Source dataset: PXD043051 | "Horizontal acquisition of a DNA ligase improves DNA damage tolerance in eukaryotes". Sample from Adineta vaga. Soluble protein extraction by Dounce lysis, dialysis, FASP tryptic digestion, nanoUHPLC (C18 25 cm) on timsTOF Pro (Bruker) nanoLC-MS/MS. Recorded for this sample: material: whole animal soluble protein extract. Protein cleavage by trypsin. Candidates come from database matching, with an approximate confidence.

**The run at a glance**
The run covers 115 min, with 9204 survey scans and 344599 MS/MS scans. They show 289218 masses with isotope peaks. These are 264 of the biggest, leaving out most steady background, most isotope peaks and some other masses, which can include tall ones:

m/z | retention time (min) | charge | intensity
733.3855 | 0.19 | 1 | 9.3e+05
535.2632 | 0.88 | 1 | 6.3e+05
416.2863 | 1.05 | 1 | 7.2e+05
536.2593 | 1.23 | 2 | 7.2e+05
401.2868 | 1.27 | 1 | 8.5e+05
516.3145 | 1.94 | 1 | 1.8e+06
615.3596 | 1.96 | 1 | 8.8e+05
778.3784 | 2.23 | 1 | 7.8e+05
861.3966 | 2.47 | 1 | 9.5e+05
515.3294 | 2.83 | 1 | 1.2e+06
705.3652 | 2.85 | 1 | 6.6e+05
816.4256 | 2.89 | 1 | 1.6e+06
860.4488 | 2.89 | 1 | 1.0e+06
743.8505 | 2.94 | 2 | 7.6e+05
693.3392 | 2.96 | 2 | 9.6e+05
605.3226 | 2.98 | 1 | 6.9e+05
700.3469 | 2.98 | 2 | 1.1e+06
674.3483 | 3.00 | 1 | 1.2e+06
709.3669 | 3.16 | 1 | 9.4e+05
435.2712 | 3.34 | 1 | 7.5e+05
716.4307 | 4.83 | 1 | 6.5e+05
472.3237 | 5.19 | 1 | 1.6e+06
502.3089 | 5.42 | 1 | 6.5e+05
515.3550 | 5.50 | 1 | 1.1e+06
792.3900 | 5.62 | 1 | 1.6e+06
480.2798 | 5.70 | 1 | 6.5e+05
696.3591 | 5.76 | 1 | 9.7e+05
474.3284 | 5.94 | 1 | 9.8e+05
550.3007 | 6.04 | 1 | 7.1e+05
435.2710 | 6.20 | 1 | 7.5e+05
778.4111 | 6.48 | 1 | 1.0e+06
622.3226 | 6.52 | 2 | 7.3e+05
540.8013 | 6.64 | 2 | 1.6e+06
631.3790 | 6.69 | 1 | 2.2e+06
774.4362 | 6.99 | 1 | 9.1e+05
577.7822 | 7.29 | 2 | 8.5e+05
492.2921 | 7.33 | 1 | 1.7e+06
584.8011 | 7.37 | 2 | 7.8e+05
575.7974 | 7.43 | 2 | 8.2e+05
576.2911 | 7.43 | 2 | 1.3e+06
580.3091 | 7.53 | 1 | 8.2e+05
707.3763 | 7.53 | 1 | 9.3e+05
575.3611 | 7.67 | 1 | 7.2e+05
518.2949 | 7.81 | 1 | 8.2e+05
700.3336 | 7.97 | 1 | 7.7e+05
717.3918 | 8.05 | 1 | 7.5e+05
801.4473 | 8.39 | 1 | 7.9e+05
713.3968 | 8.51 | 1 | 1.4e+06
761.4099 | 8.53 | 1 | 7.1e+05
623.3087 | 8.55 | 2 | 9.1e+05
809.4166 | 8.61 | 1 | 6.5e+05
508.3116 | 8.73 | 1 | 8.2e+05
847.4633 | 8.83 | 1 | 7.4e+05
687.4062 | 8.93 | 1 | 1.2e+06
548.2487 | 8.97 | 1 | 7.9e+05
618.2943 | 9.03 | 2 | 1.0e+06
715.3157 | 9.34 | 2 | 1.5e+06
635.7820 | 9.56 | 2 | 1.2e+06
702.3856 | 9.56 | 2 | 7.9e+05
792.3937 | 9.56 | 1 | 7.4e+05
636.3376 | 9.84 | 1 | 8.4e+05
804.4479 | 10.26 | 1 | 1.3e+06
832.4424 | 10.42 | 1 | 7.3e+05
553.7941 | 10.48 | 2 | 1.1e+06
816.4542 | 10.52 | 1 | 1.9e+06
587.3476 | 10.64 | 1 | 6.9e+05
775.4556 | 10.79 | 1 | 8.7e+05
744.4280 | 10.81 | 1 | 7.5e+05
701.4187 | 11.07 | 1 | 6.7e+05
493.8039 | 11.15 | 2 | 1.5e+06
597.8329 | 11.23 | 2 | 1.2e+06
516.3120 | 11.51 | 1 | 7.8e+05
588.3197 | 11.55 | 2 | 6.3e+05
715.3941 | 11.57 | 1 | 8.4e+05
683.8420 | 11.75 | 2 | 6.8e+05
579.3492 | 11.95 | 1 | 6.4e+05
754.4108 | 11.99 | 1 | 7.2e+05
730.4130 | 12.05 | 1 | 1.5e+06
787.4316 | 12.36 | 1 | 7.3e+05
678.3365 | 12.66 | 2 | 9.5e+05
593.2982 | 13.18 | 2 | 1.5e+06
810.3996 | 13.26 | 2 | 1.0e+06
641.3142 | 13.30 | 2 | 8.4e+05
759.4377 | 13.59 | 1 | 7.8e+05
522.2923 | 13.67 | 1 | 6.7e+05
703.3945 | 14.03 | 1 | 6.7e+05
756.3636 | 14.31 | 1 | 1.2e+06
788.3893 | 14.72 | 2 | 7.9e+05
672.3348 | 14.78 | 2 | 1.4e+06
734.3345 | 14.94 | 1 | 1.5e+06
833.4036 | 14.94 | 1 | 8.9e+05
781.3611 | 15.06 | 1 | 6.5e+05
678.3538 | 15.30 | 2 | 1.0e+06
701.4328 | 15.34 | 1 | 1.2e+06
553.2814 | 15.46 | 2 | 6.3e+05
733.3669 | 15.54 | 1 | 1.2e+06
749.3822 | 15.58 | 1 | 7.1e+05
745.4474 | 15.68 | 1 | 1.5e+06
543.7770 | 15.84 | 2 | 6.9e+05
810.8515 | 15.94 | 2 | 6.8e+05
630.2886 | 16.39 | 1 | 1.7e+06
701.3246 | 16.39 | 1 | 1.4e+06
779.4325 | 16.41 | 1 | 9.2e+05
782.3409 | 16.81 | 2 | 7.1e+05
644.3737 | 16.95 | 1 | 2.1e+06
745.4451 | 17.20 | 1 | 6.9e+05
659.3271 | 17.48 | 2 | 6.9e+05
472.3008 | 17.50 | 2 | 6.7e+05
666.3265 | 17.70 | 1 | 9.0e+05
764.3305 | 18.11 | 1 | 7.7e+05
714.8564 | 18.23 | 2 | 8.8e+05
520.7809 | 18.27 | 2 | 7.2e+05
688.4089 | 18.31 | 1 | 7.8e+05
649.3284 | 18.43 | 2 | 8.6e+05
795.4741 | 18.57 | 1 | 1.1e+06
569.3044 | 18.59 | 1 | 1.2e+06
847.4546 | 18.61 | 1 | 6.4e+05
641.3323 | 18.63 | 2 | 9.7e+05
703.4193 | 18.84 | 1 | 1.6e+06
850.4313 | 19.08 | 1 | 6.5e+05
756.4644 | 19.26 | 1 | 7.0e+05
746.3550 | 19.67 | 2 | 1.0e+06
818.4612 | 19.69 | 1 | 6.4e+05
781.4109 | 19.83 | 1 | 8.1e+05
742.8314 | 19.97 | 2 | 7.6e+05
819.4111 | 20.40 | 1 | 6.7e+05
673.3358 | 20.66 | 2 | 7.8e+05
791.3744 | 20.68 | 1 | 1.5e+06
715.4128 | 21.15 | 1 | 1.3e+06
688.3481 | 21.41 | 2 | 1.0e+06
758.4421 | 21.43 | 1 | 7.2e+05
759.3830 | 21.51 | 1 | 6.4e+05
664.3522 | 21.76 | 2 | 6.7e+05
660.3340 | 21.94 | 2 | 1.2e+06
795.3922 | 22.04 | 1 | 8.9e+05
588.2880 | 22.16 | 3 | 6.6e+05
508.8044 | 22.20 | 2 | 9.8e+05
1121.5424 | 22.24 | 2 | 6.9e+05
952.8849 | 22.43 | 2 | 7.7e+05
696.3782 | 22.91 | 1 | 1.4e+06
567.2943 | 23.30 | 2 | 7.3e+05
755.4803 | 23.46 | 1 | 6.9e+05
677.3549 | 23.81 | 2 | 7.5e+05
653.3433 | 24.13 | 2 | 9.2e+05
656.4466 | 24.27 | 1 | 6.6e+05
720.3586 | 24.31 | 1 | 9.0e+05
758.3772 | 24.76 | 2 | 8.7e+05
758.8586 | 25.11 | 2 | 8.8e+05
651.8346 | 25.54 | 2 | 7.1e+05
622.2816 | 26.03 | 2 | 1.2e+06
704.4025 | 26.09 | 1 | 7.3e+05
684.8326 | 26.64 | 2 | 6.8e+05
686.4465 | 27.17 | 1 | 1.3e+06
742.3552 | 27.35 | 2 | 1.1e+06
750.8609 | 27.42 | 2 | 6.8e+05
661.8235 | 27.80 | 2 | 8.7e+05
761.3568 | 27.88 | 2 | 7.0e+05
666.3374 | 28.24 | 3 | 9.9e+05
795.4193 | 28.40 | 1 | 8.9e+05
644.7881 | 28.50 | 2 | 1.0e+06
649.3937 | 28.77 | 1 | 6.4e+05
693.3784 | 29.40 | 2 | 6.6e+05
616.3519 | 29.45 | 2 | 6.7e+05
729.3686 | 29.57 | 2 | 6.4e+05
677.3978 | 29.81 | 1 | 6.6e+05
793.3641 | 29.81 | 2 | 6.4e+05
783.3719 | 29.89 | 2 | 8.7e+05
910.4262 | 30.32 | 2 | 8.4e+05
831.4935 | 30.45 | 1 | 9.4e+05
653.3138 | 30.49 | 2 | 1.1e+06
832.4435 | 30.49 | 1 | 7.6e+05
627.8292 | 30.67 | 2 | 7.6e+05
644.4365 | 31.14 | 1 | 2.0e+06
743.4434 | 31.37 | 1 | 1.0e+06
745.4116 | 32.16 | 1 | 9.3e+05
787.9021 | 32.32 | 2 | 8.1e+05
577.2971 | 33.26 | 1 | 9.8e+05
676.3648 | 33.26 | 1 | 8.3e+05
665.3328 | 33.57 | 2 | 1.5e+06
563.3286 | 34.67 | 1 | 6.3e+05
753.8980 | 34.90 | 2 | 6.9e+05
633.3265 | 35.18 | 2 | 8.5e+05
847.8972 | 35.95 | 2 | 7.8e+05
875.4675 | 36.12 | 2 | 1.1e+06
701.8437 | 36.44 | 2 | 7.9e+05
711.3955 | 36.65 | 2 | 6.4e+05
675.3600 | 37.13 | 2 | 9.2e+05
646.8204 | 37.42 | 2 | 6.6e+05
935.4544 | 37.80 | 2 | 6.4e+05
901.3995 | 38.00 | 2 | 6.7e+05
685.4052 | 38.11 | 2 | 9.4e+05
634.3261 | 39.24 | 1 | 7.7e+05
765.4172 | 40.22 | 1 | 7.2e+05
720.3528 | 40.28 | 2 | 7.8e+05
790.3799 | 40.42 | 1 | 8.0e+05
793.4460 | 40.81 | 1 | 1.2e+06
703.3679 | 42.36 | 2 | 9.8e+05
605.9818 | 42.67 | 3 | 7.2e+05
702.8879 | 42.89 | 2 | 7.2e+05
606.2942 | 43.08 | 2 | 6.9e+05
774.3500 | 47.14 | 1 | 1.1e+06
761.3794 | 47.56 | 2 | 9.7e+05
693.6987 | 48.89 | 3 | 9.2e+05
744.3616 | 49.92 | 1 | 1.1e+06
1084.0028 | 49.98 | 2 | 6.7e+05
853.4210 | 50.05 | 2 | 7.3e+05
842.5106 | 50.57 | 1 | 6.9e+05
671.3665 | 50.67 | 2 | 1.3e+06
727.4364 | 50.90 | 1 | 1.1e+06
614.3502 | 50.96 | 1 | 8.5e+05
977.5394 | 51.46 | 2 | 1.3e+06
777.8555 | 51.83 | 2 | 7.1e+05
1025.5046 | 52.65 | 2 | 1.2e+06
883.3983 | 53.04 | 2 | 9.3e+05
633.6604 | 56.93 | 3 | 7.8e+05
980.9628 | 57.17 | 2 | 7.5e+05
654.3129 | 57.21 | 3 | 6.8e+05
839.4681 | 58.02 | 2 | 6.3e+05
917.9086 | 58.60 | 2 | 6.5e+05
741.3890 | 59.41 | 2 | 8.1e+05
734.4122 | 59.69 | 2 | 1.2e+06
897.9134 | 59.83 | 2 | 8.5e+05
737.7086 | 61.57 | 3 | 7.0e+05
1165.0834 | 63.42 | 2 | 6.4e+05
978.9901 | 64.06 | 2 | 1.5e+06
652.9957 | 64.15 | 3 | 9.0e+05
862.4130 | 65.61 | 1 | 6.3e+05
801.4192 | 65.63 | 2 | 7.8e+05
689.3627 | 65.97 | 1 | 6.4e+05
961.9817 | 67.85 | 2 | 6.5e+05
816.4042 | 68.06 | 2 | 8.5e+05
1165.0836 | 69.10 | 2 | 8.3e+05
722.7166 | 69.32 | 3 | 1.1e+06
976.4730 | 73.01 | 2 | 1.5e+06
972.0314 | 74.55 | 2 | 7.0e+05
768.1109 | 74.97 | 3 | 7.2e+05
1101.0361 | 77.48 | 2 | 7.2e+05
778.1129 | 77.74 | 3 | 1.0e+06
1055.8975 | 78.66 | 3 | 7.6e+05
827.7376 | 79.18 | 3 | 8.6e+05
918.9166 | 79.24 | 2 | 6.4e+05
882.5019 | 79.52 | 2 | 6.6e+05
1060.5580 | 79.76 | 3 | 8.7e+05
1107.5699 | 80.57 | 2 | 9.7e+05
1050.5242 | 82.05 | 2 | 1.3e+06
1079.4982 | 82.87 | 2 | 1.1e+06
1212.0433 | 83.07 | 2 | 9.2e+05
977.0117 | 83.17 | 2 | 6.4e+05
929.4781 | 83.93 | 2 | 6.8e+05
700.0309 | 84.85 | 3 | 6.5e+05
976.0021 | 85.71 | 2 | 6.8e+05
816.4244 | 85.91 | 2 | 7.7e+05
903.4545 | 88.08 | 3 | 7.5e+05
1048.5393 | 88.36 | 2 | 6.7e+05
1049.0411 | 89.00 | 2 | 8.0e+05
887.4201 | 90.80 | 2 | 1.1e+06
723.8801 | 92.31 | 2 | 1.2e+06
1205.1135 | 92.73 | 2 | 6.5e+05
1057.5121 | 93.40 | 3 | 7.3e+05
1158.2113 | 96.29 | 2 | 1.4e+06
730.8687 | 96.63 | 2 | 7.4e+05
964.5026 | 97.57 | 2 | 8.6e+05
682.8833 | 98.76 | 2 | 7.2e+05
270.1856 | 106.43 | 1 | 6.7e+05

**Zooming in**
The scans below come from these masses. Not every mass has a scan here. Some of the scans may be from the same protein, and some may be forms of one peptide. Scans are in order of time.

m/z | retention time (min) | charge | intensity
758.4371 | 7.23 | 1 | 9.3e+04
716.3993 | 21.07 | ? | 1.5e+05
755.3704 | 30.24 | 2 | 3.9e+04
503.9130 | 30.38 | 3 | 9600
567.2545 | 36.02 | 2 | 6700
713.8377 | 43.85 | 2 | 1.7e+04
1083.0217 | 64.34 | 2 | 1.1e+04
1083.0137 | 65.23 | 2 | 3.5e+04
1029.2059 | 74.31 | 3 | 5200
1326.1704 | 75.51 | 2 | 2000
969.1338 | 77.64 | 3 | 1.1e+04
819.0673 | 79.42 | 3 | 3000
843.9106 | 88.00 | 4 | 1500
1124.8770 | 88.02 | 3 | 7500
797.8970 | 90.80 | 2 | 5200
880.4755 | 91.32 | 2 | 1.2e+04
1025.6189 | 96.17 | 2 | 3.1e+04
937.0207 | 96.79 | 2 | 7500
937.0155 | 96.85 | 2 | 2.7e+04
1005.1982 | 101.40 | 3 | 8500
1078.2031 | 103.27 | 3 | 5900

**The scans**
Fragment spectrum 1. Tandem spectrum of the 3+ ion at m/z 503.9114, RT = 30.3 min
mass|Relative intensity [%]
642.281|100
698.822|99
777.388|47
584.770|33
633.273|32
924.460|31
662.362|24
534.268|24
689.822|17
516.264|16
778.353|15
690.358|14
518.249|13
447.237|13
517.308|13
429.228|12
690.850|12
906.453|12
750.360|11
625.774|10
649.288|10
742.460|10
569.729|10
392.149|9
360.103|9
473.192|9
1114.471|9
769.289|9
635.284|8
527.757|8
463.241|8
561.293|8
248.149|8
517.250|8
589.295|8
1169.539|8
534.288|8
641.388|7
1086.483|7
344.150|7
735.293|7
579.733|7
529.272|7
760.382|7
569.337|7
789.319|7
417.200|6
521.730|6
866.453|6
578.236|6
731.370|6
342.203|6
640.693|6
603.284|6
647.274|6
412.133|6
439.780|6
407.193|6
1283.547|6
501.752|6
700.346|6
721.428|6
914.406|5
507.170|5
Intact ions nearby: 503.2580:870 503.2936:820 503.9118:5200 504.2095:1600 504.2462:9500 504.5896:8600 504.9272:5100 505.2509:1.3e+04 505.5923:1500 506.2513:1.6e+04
Candidates: {"ILDDEFDKSYHK": "firm, 99%"}
Protein: Uncharacterized protein (XAT740_LOCUS32078, A0A815I8T1, Adineta ricciae)
Marked peaks: y10^2+ 642.281 | y11^2+ 698.822 | y6 777.388 | y9^2+ 584.770 | y10-H2O^2+ 633.273 | y7 924.460 | y5 662.362 | y4 534.268 | y11-H2O^2+ 689.822 | y4-H2O 516.264 | y8-H2O^2+ 518.249 | y3 447.237 | y3-H2O 429.228 | y7-H2O 906.453 | internal DDE 360.103 | internal LDDE 473.192 | b3 342.203 | y10 1283.547 | internal DDEF 507.170

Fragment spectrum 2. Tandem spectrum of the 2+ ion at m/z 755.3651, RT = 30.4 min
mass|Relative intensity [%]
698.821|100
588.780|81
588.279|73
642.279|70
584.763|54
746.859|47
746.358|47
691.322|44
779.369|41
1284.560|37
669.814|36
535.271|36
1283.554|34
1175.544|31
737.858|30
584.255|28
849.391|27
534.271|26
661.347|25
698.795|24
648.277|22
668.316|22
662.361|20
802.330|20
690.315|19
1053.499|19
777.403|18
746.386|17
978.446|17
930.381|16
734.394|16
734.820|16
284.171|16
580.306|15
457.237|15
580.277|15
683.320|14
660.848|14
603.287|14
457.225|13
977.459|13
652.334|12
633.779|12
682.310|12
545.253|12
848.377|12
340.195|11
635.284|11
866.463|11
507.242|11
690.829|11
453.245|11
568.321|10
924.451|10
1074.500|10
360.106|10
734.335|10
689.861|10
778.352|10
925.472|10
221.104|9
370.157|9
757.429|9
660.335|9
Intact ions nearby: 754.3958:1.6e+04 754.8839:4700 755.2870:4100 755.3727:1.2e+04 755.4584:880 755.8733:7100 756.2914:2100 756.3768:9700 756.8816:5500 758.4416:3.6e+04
Same neutral mass as scan 1, at another charge and at about the same time. Shared peaks include that scan's y4, y5, y7, y9^2+, y10, y10^2+ and y11^2+.
Candidates: {"ILDDEFDKSYHK": "firm, 99%"}
Protein: Uncharacterized protein (XAT740_LOCUS32078, A0A815I8T1, Adineta ricciae)
Marked peaks: y11^2+ 698.821 | y10^2+ 642.279 | y9^2+ 584.763 | prec-NH3^2+ 746.859 | prec-H2O^2+ 746.358 | y10 isotope 1284.560 | y10 1283.554 | y4 534.271 | y5 662.361 | y11-NH3^2+ 690.315 | y8 1053.499 | y2 284.171 | b4 457.225 | b11^2+ 682.310 | y7 924.451

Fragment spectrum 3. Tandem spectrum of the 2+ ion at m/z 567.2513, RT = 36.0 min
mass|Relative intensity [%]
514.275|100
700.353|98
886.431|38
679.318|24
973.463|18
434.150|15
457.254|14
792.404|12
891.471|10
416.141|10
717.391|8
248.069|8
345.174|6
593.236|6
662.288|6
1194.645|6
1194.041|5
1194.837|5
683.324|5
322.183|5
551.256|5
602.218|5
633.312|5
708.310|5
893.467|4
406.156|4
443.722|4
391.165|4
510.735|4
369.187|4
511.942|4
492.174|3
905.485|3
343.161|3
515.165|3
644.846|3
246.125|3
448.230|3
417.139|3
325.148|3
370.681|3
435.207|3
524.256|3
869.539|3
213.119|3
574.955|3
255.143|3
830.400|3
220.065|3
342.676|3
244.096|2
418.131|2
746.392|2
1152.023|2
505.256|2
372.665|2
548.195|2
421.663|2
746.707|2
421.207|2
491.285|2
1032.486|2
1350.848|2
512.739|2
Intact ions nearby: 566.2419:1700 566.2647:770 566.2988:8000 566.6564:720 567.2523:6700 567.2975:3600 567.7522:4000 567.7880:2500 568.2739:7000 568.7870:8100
Candidates: {"C(+57.02)SWWGANPR": "firm, 99%"}
Protein: Neutral ceramidase (EDS130_LOCUS17064, A0A814JVM6, Adineta ricciae)
Marked peaks: y5 514.275 | y6 700.353 | y7 886.431 | y8 973.463 | b3 434.150 | y4 457.254 | b3-H2O 416.141 | b2 248.069 | y6-NH3 683.324 | b4-H2O 602.218 | a3 406.156 | y7^2+ 443.722 | y3-NH3 369.187 | y7-NH3^2+ 435.207 | y2-NH3 255.143

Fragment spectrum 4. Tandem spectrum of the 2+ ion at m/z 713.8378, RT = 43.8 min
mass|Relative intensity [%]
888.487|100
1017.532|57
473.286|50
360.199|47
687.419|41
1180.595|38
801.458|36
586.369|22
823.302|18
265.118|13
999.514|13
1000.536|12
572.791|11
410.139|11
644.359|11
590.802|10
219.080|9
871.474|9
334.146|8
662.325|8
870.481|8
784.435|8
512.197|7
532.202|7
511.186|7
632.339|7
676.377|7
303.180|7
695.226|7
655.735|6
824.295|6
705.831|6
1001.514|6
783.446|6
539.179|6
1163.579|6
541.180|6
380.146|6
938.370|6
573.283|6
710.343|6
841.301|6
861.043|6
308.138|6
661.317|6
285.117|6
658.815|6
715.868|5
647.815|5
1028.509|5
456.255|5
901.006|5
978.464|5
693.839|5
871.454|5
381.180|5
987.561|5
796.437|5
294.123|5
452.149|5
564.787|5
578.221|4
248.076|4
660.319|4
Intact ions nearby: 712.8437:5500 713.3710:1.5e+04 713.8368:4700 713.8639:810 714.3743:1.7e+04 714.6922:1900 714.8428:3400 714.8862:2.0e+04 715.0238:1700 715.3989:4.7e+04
Candidates: {"DMYESNTIIGQR": "firm, 99%"}
Protein: Neutral ceramidase (EDS130_LOCUS17064, A0A814JVM6, Adineta ricciae)
Marked peaks: y8 888.487 | y9 1017.532 | y4 473.286 | y3 360.199 | y6 687.419 | y10 1180.595 | y7 801.458 | y5 586.369 | b7-H2O 823.302 | y9-H2O 999.514 | b3 410.139 | y10^2+ 590.802 | a2 219.080 | y8-H2O 870.481 | y7-NH3 784.435 | a4 511.186 | y2 303.180 | y7-H2O 783.446 | b4 539.179 | y10-NH3 1163.579 | internal YES 380.146 | b7 841.301 | y11-NH3^2+ 647.815 | y4-NH3 456.255 | y8-NH3 871.454

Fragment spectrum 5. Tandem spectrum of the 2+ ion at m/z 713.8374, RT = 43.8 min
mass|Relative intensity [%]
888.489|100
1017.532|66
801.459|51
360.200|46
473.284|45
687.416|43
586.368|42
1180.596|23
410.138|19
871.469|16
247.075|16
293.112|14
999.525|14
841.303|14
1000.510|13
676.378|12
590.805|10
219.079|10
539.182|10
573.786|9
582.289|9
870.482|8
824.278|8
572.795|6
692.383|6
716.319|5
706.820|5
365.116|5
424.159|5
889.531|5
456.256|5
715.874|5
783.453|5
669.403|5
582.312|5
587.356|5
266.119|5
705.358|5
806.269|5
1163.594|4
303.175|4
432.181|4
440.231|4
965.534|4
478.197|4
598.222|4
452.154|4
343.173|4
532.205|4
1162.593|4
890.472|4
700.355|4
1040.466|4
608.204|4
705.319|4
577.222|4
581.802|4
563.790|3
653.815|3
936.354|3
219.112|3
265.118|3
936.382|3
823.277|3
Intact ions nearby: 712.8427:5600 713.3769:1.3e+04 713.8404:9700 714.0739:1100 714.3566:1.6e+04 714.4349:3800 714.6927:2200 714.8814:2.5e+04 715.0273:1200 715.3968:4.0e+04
Same precursor as scan 4 and at about the same time. Recurring here: scan 4's y4, y5, y6, y7, y8, y9, y10 and y10^2+.
Candidates: {"DMYESNTIIGQR": "firm, 99%"}
Protein: Neutral ceramidase (EDS130_LOCUS17064, A0A814JVM6, Adineta ricciae)
Marked peaks: y8 888.489 | y9 1017.532 | y7 801.459 | y3 360.200 | y4 473.284 | y6 687.416 | y5 586.368 | y10 1180.596 | b3 410.138 | y8-NH3 871.469 | b2 247.075 | internal YE 293.112 | y9-H2O 999.525 | b7 841.303 | y9-NH3 1000.510 | y10^2+ 590.805 | a2 219.079 | b4 539.182 | y10-NH3^2+ 582.289 | y8-H2O 870.482 | b7-NH3 824.278 | y4-NH3 456.256 | y7-H2O 783.453 | y6-H2O 669.403 | y10-H2O isotope 1163.594 | y2 303.175 | y3-NH3 343.173 | y10-H2O 1162.593 | b5-H2O 608.204 | prec-NH3^2+ 705.319 | y10-H2O^2+ 581.802 | internal YE-CO 265.118 | b8-H2O 936.382

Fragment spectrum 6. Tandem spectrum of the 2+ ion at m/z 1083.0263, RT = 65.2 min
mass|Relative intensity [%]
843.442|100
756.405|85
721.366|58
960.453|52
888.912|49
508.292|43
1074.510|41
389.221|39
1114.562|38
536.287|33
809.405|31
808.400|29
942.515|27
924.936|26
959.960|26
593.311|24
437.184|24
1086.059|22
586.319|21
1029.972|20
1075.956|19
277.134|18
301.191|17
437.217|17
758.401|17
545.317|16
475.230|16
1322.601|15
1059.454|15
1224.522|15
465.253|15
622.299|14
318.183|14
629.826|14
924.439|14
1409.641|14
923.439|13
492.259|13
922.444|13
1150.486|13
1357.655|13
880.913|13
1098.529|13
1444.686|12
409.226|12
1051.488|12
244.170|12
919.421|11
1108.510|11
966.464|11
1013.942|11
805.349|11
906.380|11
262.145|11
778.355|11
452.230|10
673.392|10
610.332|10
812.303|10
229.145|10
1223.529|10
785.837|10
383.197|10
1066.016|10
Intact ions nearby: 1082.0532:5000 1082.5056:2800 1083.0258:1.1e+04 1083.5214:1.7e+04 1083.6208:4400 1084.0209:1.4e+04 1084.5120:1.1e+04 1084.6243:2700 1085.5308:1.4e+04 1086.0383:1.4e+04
Candidates: {"FVAAFGQSNEGDVSPNLMGPK": "firm, 99%"}
Protein: Neutral ceramidase (EDS130_LOCUS17064, A0A814JVM6, Adineta ricciae)
Marked peaks: y8 843.442 | y7 756.405 | b7 721.366 | y17^2+ 888.912 | a5 508.292 | prec-NH3^2+ 1074.510 | b4 389.221 | y11 1114.562 | b5 536.287 | b8 808.400 | y9 942.515 | y18^2+ isotope 924.936 | y19^2+ 959.960 | b6 593.311 | y3 301.191 | y5 545.317 | b13 1322.601 | b12 isotope 1224.522 | y12^2+ 622.299 | b3 318.183 | y18^2+ 924.439 | b14 1409.641 | b9 isotope 923.439 | b9 922.444 | y13 1357.655 | y14 1444.686 | b10 1051.488 | y2 244.170 | b11 1108.510 | y15-NH3^2+ 778.355 | b12 1223.529

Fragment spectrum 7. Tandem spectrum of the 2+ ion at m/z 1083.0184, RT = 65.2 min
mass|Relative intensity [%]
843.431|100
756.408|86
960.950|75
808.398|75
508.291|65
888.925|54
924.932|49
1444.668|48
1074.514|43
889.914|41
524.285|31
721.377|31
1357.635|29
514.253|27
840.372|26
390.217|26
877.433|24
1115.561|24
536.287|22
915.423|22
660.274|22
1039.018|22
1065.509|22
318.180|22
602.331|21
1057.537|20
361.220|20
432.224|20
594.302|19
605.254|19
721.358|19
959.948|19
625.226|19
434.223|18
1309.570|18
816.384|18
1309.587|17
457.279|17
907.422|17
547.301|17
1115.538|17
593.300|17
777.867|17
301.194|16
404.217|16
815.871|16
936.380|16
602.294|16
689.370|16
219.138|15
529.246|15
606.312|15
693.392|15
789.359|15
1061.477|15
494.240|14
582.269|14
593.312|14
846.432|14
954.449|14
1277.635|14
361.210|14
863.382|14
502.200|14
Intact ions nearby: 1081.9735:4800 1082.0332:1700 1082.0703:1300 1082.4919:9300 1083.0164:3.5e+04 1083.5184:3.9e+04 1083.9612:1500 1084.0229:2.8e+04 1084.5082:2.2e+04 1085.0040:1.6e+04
The same precursor as scan 6 and at about the same time. The peaks in common include that scan's b7, b8, y7, y8, y13, y14, y17^2+ and y19^2+.
Candidates: {"FVAAFGQSNEGDVSPNLMGPK": "firm, 99%"}
Protein: Neutral ceramidase (EDS130_LOCUS17064, A0A814JVM6, Adineta ricciae)
Marked peaks: y8 843.431 | y7 756.408 | b8 808.398 | a5 508.291 | y17^2+ 888.925 | y14 1444.668 | prec-NH3^2+ 1074.514 | y13 1357.635 | b5 536.287 | y18-H2O^2+ 915.423 | b3 318.180 | y10 1057.537 | y4 432.224 | b7 721.358 | y19^2+ 959.948 | y15-H2O^2+ 777.867 | b6 593.312

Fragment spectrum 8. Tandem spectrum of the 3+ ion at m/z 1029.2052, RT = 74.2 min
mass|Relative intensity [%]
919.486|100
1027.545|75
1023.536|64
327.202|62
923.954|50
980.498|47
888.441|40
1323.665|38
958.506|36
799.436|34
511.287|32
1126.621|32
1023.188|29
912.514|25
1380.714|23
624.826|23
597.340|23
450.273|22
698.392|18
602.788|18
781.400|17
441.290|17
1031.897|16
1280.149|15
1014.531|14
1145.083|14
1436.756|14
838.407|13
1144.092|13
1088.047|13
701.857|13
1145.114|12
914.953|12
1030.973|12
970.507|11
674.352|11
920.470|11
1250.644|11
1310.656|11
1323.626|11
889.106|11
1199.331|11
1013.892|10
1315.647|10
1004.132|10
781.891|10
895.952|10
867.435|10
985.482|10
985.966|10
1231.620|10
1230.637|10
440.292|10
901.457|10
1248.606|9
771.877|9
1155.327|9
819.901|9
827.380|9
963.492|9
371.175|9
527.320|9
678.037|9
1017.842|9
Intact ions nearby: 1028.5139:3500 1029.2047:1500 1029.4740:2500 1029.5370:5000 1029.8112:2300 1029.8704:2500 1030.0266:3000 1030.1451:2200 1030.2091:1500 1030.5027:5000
Candidates: {"NVLISGTHTHSTPGGTGGTALVDITTFGFVK": "firm, 99%"}
Protein: Neutral ceramidase (EDS130_LOCUS17064, A0A814JVM6, Adineta ricciae)
Marked peaks: y19^2+ 919.486 | y9 1027.545 | prec-NH3^3+ 1023.536 | b3 327.202 | b20^2+ 923.954 | b21^2+ 980.498 | b19^2+ 888.441 | y27^2+ 1323.665 | y7 799.436 | y10 1126.621 | prec-H2O^3+ 1023.188 | y8 912.514 | b12^2+ 624.826 | y5 597.340 | y4 450.273 | y6 698.392 | y26^2+ 1280.149 | y29^2+ 1436.756 | b24^2+ 1144.092 | b14^2+ 701.857 | b20-H2O^2+ 914.953 | y28^3+ 920.470 | b12-NH3 1231.620 | b12-H2O 1230.637 | b4 440.292 | b16-H2O^2+ 771.877 | b5 527.320

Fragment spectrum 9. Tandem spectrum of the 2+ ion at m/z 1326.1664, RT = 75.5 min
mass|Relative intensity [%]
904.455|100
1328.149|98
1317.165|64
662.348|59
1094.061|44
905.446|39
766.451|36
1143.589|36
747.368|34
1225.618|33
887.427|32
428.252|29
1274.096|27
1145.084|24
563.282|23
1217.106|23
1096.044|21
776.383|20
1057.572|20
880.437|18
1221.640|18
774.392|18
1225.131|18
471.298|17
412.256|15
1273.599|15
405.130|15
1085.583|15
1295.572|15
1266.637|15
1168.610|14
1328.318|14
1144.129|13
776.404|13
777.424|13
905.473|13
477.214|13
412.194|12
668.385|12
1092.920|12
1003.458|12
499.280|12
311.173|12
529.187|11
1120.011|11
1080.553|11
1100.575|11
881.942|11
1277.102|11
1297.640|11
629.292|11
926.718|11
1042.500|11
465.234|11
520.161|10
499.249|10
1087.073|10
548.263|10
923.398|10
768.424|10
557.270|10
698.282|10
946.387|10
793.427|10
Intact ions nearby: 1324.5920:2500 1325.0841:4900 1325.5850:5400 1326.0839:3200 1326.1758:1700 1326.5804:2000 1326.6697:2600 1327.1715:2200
Candidates: unknown

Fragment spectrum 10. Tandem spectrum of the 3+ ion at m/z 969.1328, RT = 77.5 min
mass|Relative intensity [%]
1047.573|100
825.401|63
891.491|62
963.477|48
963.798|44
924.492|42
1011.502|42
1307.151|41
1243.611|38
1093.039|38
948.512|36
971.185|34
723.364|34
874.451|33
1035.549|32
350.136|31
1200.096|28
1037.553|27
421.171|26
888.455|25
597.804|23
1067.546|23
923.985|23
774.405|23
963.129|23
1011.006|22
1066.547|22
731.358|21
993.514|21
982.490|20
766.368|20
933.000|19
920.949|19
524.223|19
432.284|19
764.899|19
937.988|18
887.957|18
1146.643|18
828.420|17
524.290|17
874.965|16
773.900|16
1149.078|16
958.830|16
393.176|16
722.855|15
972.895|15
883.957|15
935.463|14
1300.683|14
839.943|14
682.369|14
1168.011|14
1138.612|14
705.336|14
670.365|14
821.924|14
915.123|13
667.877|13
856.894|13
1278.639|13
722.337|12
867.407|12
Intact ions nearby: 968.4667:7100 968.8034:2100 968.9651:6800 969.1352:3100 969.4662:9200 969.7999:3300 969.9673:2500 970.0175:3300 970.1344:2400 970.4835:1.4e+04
Candidates: unidentified

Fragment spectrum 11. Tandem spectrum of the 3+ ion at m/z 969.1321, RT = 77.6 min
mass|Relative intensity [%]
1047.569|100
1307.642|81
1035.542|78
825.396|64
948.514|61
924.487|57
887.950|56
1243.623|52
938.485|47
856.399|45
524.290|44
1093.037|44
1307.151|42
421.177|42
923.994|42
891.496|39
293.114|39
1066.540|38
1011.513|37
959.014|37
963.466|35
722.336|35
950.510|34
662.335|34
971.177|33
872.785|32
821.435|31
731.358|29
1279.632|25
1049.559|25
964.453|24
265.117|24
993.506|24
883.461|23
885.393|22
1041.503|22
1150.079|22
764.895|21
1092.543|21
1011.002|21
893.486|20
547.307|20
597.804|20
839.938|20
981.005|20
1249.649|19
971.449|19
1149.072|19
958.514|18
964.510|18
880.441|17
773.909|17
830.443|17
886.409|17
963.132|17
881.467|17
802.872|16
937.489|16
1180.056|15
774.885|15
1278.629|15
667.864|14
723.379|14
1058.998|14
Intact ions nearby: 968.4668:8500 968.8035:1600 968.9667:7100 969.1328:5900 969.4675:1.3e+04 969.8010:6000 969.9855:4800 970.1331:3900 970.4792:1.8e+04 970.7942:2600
Candidates: {"YEGASTLYGPH(+15.99)TLAAYQQIYDDLATK": "speculative, 30%", "YEGASTLYGP(+15.99)HTLAAYQQIYDDLATK": "speculative, 30%"}
Protein: Neutral ceramidase (EDS130_LOCUS17064, A0A814JVM6, Adineta ricciae), if the peptide is right
Marked peaks (top candidate): y24^2+ isotope 1307.642 | y7 825.396 | y8 938.485 | b16^2+ 856.399 | y19^2+ isotope 1093.037 | y24^2+ 1307.151 | b4 421.177 | b2 293.114 | y9 1066.540 | prec-NH3^3+ 963.466 | b7 722.336 | y6 662.335 | a2 265.117 | b8 885.393 | y19^2+ 1092.543 | y18^2+ 1011.002 | y5 547.307 | y10^2+ 597.804 | y20^2+ 1149.072 | prec-H2O^3+ 963.132 | b21^2+ 1180.056 | b15^2+ 774.885 | y23^2+ 1278.629

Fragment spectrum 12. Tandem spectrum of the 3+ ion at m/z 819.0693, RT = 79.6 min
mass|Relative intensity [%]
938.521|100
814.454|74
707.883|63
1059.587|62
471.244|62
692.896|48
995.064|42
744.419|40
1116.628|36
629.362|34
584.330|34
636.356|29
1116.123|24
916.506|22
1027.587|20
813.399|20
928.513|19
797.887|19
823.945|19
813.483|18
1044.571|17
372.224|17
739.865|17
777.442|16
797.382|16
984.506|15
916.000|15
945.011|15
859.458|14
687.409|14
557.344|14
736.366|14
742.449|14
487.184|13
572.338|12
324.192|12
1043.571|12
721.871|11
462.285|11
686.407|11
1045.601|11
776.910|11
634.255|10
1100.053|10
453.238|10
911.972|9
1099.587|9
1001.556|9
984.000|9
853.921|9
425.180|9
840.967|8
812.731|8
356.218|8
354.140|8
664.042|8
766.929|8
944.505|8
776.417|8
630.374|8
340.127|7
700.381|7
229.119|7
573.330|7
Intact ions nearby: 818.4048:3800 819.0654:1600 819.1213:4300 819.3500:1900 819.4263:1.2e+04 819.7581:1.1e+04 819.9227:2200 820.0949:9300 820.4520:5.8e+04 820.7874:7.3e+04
Candidates: {"NDQEFLLDPTVTNESFHFATK via the M+2 peak": "fair, 70%"}
Protein: Uncharacterized protein (XAT740_LOCUS32078, A0A815I8T1, Adineta ricciae), if the peptide is right
Marked peaks: y14^2+ isotope 797.887 | y13^2+ 739.865 | y14^2+ 797.382 | y17^2+ isotope 984.506 | b4 487.184 | b5 634.255 | y17^2+ 984.000 | y15^2+ 853.921 | prec-NH3^3+ 812.731 | b3-H2O 340.127

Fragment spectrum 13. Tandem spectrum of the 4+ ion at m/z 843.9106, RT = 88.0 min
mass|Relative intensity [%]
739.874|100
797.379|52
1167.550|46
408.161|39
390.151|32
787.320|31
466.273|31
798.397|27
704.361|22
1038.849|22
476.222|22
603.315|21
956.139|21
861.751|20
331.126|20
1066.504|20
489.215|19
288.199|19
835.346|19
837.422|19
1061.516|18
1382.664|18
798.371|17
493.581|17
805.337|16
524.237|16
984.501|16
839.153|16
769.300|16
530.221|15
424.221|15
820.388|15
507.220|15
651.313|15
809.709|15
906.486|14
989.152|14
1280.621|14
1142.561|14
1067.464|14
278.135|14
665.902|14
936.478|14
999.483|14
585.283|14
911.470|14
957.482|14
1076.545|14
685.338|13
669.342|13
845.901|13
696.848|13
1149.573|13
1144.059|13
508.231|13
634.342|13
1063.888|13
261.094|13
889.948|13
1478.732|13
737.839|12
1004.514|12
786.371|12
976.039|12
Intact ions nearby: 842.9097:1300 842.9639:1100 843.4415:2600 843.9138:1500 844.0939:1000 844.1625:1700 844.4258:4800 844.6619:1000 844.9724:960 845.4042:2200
Candidates: {"EMFVLGDKNDQEFLLDPTVTNESFHFATK": "good, 90%"}
Protein: Uncharacterized protein (XAT740_LOCUS32078, A0A815I8T1, Adineta ricciae)
Marked peaks: y13^2+ 739.874 | y14^2+ 797.379 | b3 408.161 | b3-H2O 390.151 | y4 466.273 | y5 603.315 | y25^3+ 956.139 | internal NES 331.126 | b4-H2O 489.215 | y7 837.422 | y13^3+ 493.581 | y7-NH3 820.388 | b4 507.220 | y26^3+ 989.152 | y11 1280.621 | b2 261.094 | y13 1478.732

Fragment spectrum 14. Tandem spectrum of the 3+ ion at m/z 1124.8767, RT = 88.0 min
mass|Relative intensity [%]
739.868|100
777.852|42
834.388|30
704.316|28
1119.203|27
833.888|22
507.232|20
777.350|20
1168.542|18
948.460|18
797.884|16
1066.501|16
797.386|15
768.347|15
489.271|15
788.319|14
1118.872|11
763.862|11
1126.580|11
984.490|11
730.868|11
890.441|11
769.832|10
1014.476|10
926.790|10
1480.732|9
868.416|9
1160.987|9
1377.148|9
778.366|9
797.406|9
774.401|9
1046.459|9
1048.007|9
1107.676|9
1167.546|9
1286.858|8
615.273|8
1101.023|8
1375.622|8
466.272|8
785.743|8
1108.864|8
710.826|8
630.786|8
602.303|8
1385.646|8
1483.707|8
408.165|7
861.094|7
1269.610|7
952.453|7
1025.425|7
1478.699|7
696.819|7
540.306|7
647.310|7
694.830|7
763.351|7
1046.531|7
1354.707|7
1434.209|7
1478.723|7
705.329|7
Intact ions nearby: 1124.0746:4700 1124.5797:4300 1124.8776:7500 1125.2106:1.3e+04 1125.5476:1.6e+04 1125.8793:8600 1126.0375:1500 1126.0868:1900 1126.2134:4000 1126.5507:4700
Same neutral mass as scan 13, in a different charge state and at about the same time. Shared peaks include scan 13's b3, b4, y4, y13, y13^2+ and y14^2+.
Candidates: {"EMFVLGDKNDQEFLLDPTVTNESFHFATK": "good, 90%"}
Protein: Uncharacterized protein (XAT740_LOCUS32078, A0A815I8T1, Adineta ricciae)
Marked peaks: y13^2+ 739.868 | b14^2+ isotope 834.388 | prec-NH3^3+ 1119.203 | b14^2+ 833.888 | b4 507.232 | b13^2+ 777.350 | y8-H2O 948.460 | y14^2+ isotope 797.884 | y14^2+ 797.386 | b13-H2O^2+ 768.347 | internal FLLD 489.271 | prec-H2O^3+ 1118.872 | y13-H2O^2+ 730.868 | b15^2+ 890.441 | y24^2+ 1377.148 | y4 466.272 | b11-NH3^2+ 630.786 | b5-H2O 602.303 | b24^2+ 1385.646 | b3 408.165 | y13 1478.723

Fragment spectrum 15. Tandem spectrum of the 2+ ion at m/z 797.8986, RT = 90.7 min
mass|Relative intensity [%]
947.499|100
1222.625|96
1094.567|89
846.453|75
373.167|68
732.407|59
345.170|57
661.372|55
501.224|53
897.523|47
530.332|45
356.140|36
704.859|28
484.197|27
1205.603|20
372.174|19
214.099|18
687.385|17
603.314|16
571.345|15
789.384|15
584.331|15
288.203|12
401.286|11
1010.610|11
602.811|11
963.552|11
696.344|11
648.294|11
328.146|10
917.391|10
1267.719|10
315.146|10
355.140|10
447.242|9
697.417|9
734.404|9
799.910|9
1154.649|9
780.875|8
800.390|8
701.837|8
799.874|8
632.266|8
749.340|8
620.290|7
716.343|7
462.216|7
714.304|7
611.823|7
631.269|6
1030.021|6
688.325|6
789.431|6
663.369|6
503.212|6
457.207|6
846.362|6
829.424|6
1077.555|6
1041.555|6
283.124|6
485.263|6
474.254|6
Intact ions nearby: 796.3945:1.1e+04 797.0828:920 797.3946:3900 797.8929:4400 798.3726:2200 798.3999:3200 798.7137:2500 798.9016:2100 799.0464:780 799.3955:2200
Candidates: {"WWQFTNAMELLR": "firm, 99%"}
Protein: Uncharacterized protein (XAT740_LOCUS32078, A0A815I8T1, Adineta ricciae)
Marked peaks: y8 947.499 | y10 1222.625 | y9 1094.567 | y7 846.453 | b2 373.167 | y6 732.407 | a2 345.170 | y5 661.372 | b3 501.224 | y4 530.332 | y11^2+ 704.859 | b3-NH3 484.197 | y10-NH3 1205.603 | prec-NH3^2+ 789.384 | y2 288.203 | y3 401.286 | y10-H2O^2+ 602.811 | y11-NH3^2+ 696.344 | b4 648.294 | b7-NH3 917.391 | internal WQ 315.146 | b5 749.340 | internal WQF 462.216 | y10^2+ 611.823 | b4-NH3 631.269 | b6-NH3 846.362 | y7-NH3 829.424 | y8^2+ 474.254

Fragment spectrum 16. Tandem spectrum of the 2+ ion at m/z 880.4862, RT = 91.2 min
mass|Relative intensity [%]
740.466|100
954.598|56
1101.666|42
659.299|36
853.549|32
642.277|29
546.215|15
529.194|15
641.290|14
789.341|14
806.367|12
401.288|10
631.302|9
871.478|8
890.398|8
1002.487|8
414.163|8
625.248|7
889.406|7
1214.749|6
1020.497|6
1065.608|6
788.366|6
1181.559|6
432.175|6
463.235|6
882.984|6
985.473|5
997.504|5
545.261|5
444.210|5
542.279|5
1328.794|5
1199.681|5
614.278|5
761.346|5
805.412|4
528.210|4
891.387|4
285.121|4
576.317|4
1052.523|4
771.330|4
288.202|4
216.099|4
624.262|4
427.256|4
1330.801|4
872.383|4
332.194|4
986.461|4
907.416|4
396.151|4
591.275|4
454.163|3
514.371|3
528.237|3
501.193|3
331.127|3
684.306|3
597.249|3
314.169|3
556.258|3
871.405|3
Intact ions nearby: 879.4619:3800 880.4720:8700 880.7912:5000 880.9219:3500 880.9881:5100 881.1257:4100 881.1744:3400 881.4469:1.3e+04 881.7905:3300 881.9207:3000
Candidates: {"NTSENLFTLPEIIIR": "firm, 99%"}
Protein: Uncharacterized protein (XAT740_LOCUS32078, A0A815I8T1, Adineta ricciae)
Marked peaks: y6 740.466 | y8 954.598 | y9 1101.666 | b6 659.299 | y7 853.549 | b6-NH3 642.277 | b5 546.215 | b5-NH3 529.194 | b6-H2O 641.290 | b7-NH3 789.341 | b7 806.367 | y3 401.288 | a6 631.302 | prec-H2O^2+ 871.478 | b9-H2O 1002.487 | b4-H2O 414.163 | b8-H2O 889.406 | y10 1214.749 | b9 1020.497 | b4 432.175 | internal SENL 444.210 | y11 1328.794 | b5-H2O 528.210 | b3-H2O 285.121 | y2 288.202 | b2 216.099 | b8 907.416 | y4 514.371 | internal SEN 331.127

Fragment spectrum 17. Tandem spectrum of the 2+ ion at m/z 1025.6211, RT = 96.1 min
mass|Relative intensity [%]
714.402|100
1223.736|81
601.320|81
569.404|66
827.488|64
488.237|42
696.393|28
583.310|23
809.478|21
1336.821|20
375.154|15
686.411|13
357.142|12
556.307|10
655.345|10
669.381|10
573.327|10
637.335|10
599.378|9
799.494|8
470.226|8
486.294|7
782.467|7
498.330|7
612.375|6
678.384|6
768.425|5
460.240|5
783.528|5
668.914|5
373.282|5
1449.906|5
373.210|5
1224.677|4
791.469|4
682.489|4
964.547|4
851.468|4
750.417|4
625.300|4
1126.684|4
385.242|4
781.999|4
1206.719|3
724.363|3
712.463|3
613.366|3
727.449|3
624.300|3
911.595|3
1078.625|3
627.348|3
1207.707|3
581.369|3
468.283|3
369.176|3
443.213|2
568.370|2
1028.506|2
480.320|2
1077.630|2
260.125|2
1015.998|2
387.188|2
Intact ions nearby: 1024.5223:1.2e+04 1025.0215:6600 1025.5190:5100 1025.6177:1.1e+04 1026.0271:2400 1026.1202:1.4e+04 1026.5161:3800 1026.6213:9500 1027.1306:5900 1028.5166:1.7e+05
Candidates: {"DTSALLLLPTNQTIPVLLK": "firm, 99%"}
Protein: a variant or close relative of Uncharacterized protein (XAT740_LOCUS32078, A0A815I8T1, Adineta ricciae)
Marked peaks: b7 714.402 | y11 1223.736 | b6 601.320 | y5 569.404 | b8 827.488 | b5 488.237 | b7-H2O 696.393 | b6-H2O 583.310 | b8-H2O 809.478 | y12 1336.821 | b4 375.154 | a7 686.411 | b4-H2O 357.142 | internal PTNQTI 655.345 | a6 573.327 | a8 799.494 | b5-H2O 470.226 | y11^2+ 612.375 | a5 460.240 | y7 783.528 | y12^2+ 668.914 | y3 373.282 | y13 1449.906 | internal TSAL 373.210 | y6 682.489 | y10 1126.684 | internal SALL 385.242 | y14^2+ 781.999 | y11-NH3 1206.719 | y8 911.595 | internal TSA 260.125

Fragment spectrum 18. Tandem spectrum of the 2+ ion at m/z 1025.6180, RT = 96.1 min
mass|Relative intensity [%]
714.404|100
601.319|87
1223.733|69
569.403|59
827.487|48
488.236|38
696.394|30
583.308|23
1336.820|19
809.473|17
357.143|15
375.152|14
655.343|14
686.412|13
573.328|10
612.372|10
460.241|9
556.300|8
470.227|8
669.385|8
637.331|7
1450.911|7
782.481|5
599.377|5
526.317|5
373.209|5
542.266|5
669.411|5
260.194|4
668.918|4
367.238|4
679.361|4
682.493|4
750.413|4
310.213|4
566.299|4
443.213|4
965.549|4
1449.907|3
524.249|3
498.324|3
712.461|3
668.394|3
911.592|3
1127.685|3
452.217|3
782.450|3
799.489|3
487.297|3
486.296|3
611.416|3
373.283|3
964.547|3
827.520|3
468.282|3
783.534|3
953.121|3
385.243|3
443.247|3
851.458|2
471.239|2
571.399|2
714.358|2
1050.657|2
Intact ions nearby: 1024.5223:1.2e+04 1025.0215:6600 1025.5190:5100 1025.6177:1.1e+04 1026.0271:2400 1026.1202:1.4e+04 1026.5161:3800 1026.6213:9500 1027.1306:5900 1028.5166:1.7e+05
The same precursor as scan 17 and at about the same time. The peaks in common include scan 17's y6, y7, y8, y11, y11^2+, y12, y12^2+ and y13.
Candidates: {"DTSALLLLPTNQTIPVLLK": "firm, 99%"}
Protein: a variant or close relative of Uncharacterized protein (XAT740_LOCUS32078, A0A815I8T1, Adineta ricciae)
Marked peaks: b7 714.404 | b6 601.319 | y11 1223.733 | y5 569.403 | b8 827.487 | b5 488.236 | b7-H2O 696.394 | b6-H2O 583.308 | y12 1336.820 | b8-H2O 809.473 | b4-H2O 357.143 | b4 375.152 | internal PTNQTI 655.343 | a7 686.412 | a6 573.328 | y11^2+ 612.372 | a5 460.241 | b5-H2O 470.227 | internal TSAL 373.209 | y2 260.194 | y12^2+ 668.918 | y6 682.493 | internal IPV 310.213 | y13 1449.907 | y8 911.592 | a8 799.489 | y3 373.283 | y7 783.534 | internal SALL 385.243

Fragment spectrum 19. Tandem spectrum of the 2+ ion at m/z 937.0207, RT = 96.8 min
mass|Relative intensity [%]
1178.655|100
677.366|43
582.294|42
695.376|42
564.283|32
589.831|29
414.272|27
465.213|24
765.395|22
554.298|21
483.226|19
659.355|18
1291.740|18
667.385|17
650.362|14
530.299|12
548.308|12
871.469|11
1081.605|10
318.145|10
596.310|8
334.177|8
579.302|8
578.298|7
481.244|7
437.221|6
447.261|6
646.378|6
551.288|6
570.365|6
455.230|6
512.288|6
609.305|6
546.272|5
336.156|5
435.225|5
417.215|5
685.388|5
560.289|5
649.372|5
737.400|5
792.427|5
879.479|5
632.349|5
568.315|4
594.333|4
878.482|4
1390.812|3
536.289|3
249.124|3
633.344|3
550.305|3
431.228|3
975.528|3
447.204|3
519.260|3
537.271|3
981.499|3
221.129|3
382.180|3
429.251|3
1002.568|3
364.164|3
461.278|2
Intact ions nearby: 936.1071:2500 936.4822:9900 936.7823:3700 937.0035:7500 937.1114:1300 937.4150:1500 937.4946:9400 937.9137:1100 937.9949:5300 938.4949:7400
Candidates: {"TFSFVLPPIWDGVPIGK": "firm, 99%"}
Protein: Neutral ceramidase (EDS130_LOCUS17064, A0A814JVM6, Adineta ricciae)
Marked peaks: y11 1178.655 | b6-H2O 677.366 | b5 582.294 | b6 695.376 | b5-H2O 564.283 | y11^2+ 589.831 | y4 414.272 | b4-H2O 465.213 | a5 554.298 | b4 483.226 | y12 1291.740 | y7-H2O 667.385 | y8 871.469 | y10 1081.605 | b3-H2O 318.145 | internal SFV 334.177 | internal FSFV 481.244 | internal SFVL 447.261 | y12^2+ 646.378 | y6 570.365 | a4 455.230 | internal PPIWD 609.305 | b3 336.156 | y7 685.388 | b7 792.427 | y13 1390.812 | b2 249.124 | a2 221.129 | b9 1002.568

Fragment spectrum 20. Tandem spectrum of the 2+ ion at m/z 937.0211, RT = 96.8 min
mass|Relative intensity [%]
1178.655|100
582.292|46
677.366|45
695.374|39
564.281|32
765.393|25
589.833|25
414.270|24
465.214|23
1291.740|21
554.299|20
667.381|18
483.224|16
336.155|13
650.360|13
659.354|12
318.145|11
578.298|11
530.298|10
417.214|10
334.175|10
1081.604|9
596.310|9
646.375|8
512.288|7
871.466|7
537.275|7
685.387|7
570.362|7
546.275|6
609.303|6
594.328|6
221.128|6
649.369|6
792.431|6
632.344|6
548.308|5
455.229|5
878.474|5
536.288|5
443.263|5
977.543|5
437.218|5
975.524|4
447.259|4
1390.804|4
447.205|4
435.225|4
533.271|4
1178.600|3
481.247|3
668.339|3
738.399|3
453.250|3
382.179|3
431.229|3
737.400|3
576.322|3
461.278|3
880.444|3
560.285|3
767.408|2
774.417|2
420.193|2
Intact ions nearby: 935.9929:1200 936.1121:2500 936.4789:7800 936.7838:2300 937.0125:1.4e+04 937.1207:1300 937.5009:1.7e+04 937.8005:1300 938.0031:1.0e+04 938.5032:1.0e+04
The same precursor as scan 19 and at about the same time. Shared peaks include that scan's y7, y8, y10, y11, y11^2+, y12, y12^2+ and y13.
Candidates: {"TFSFVLPPIWDGVPIGK": "firm, 99%"}
Protein: Neutral ceramidase (EDS130_LOCUS17064, A0A814JVM6, Adineta ricciae)
Marked peaks: y11 1178.655 | b5 582.292 | b6-H2O 677.366 | b6 695.374 | b5-H2O 564.281 | y11^2+ 589.833 | y4 414.270 | b4-H2O 465.214 | y12 1291.740 | a5 554.299 | y7-H2O 667.381 | b4 483.224 | b3 336.155 | b3-H2O 318.145 | internal SFV 334.175 | y10 1081.604 | y12^2+ 646.375 | y8 871.466 | y7 685.387 | y6 570.362 | internal PPIWD 609.303 | a2 221.128 | b7 792.431 | a4 455.229 | internal SFVL 447.259 | y13 1390.804 | internal FSFV 481.247 | internal PIWDGV 668.339 | internal FSF 382.179 | b7-H2O 774.417

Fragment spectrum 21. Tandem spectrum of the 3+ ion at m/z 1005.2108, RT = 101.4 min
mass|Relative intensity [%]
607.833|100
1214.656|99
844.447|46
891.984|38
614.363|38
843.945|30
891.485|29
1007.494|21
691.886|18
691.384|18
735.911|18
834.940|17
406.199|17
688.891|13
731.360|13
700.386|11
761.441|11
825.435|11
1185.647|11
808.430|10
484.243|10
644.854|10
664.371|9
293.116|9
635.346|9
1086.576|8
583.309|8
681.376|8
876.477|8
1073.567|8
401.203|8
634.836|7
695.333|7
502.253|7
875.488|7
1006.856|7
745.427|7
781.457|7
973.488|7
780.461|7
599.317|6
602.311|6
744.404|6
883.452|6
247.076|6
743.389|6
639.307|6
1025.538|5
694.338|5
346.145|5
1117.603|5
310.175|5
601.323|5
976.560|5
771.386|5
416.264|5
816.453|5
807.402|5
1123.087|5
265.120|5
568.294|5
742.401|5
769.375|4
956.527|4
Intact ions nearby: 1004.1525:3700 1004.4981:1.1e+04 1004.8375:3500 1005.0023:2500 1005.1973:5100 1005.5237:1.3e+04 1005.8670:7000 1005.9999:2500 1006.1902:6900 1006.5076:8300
Candidates: {"YELPLDIEIATLADTIPIEN(+0.98)FPKQIR": "tentative, 40%", "YELPLDIEIATLADTIPIENFPKQIR via the M+1 peak": "speculative, 10%"}
Protein: Uncharacterized protein (XAT740_LOCUS32078, A0A815I8T1, Adineta ricciae), if the peptide is right
Marked peaks (top candidate): b7 844.447 | b3 406.199 | b6 731.360 | b2 293.116 | b9 1086.576 | b8 973.488 | y3 416.264 | a7 816.453 | a2 265.120

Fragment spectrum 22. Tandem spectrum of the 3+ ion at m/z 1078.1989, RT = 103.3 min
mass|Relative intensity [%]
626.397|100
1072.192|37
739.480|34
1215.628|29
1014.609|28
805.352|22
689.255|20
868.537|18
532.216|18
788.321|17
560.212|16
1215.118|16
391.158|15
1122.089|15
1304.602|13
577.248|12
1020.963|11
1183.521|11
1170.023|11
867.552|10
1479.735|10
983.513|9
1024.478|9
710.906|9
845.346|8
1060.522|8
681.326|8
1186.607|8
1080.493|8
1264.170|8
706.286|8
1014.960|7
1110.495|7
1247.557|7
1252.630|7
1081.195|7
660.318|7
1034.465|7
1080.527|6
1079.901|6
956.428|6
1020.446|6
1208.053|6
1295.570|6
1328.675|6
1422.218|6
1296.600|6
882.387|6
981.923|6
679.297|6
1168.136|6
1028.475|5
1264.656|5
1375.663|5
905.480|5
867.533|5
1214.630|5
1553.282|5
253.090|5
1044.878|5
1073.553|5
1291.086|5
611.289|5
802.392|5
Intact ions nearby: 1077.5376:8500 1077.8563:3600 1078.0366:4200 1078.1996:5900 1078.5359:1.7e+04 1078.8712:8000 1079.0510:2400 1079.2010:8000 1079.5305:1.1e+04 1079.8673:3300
Candidates: {"QFDWEVGEYLFHDFIEYFQLPQIIR": "tentative, 45%", "QFDWEVGEYIFHDFIEYFQLPQIIR": "tentative, 45%"}
Protein: Uncharacterized protein (XAT740_LOCUS32078, A0A815I8T1, Adineta ricciae)
Marked peaks (top candidate): y5 626.397 | prec-H2O^3+ 1072.192 | y6 739.480 | y8 1014.609 | b6 805.352 | b5-NH3 689.255 | b6-NH3 788.321 | b4-NH3 560.212 | b3 391.158 | b4 577.248 | b18^2+ 1183.521 | y15^2+ 983.513 | b7-NH3 845.346 | y20^2+ 1264.170 | b5 706.286 | b19^2+ 1247.557 | b20-NH3^2+ 1295.570 | y21^2+ 1328.675 | b16^2+ 1028.475 | y7 867.533 | y19^2+ 1214.630

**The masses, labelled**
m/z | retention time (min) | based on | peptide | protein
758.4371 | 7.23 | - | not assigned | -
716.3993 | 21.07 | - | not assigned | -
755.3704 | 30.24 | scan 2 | ILDDEFDKSYHK | Uncharacterized protein (A0A815I8T1)
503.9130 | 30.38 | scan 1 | ILDDEFDKSYHK | Uncharacterized protein (A0A815I8T1)
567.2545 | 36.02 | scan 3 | C(+57.02)SWWGANPR | Neutral ceramidase (A0A814JVM6)
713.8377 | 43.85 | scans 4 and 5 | DMYESNTIIGQR | Neutral ceramidase (A0A814JVM6)
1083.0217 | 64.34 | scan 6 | FVAAFGQSNEGDVSPNLMGPK | Neutral ceramidase (A0A814JVM6)
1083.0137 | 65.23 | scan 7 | FVAAFGQSNEGDVSPNLMGPK | Neutral ceramidase (A0A814JVM6)
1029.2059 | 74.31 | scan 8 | NVLISGTHTHSTPGGTGGTALVDITTFGFVK | Neutral ceramidase (A0A814JVM6)
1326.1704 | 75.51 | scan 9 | not assigned | -
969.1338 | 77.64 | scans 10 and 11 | YEGASTLYGPH(+15.99)TLAAYQQIYDDLATK (only a guess) | Neutral ceramidase (A0A814JVM6), if the peptide is right
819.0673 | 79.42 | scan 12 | NDQEFLLDPTVTNESFHFATK via the M+2 peak (uncertain) | Uncharacterized protein (A0A815I8T1), if the peptide is right
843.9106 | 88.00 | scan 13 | EMFVLGDKNDQEFLLDPTVTNESFHFATK | Uncharacterized protein (A0A815I8T1)
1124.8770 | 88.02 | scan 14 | EMFVLGDKNDQEFLLDPTVTNESFHFATK | Uncharacterized protein (A0A815I8T1)
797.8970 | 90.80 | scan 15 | WWQFTNAMELLR | Uncharacterized protein (A0A815I8T1)
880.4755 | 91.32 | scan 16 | NTSENLFTLPEIIIR | Uncharacterized protein (A0A815I8T1)
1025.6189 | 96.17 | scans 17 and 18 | DTSALLLLPTNQTIPVLLK | a variant or close relative of Uncharacterized protein (A0A815I8T1)
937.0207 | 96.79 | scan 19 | TFSFVLPPIWDGVPIGK | Neutral ceramidase (A0A814JVM6)
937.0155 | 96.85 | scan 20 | TFSFVLPPIWDGVPIGK | Neutral ceramidase (A0A814JVM6)
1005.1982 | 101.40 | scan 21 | YELPLDIEIATLADTIPIEN(+0.98)FPKQIR (only a guess) | Uncharacterized protein (A0A815I8T1), if the peptide is right
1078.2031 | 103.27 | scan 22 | QFDWEVGEYLFHDFIEYFQLPQIIR (I or L uncertain) | Uncharacterized protein (A0A815I8T1)

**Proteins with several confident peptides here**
- Scans 1, 2, 13, 14, 15, 16, 17, 18 and 22: 6 peptides of Uncharacterized protein (XAT740_LOCUS32078, A0A815I8T1, Adineta ricciae) or of its close relatives. Scans 12 and 21 may belong here too.
- Scans 3, 4, 5, 6, 7, 8, 19 and 20: 5 peptides of Neutral ceramidase (EDS130_LOCUS17064, A0A814JVM6, Adineta ricciae). These scans cover residues 114-144, 268-288, 318-329, 565-581 and 602-610 of its 700 residues. Scan 11 may belong here too.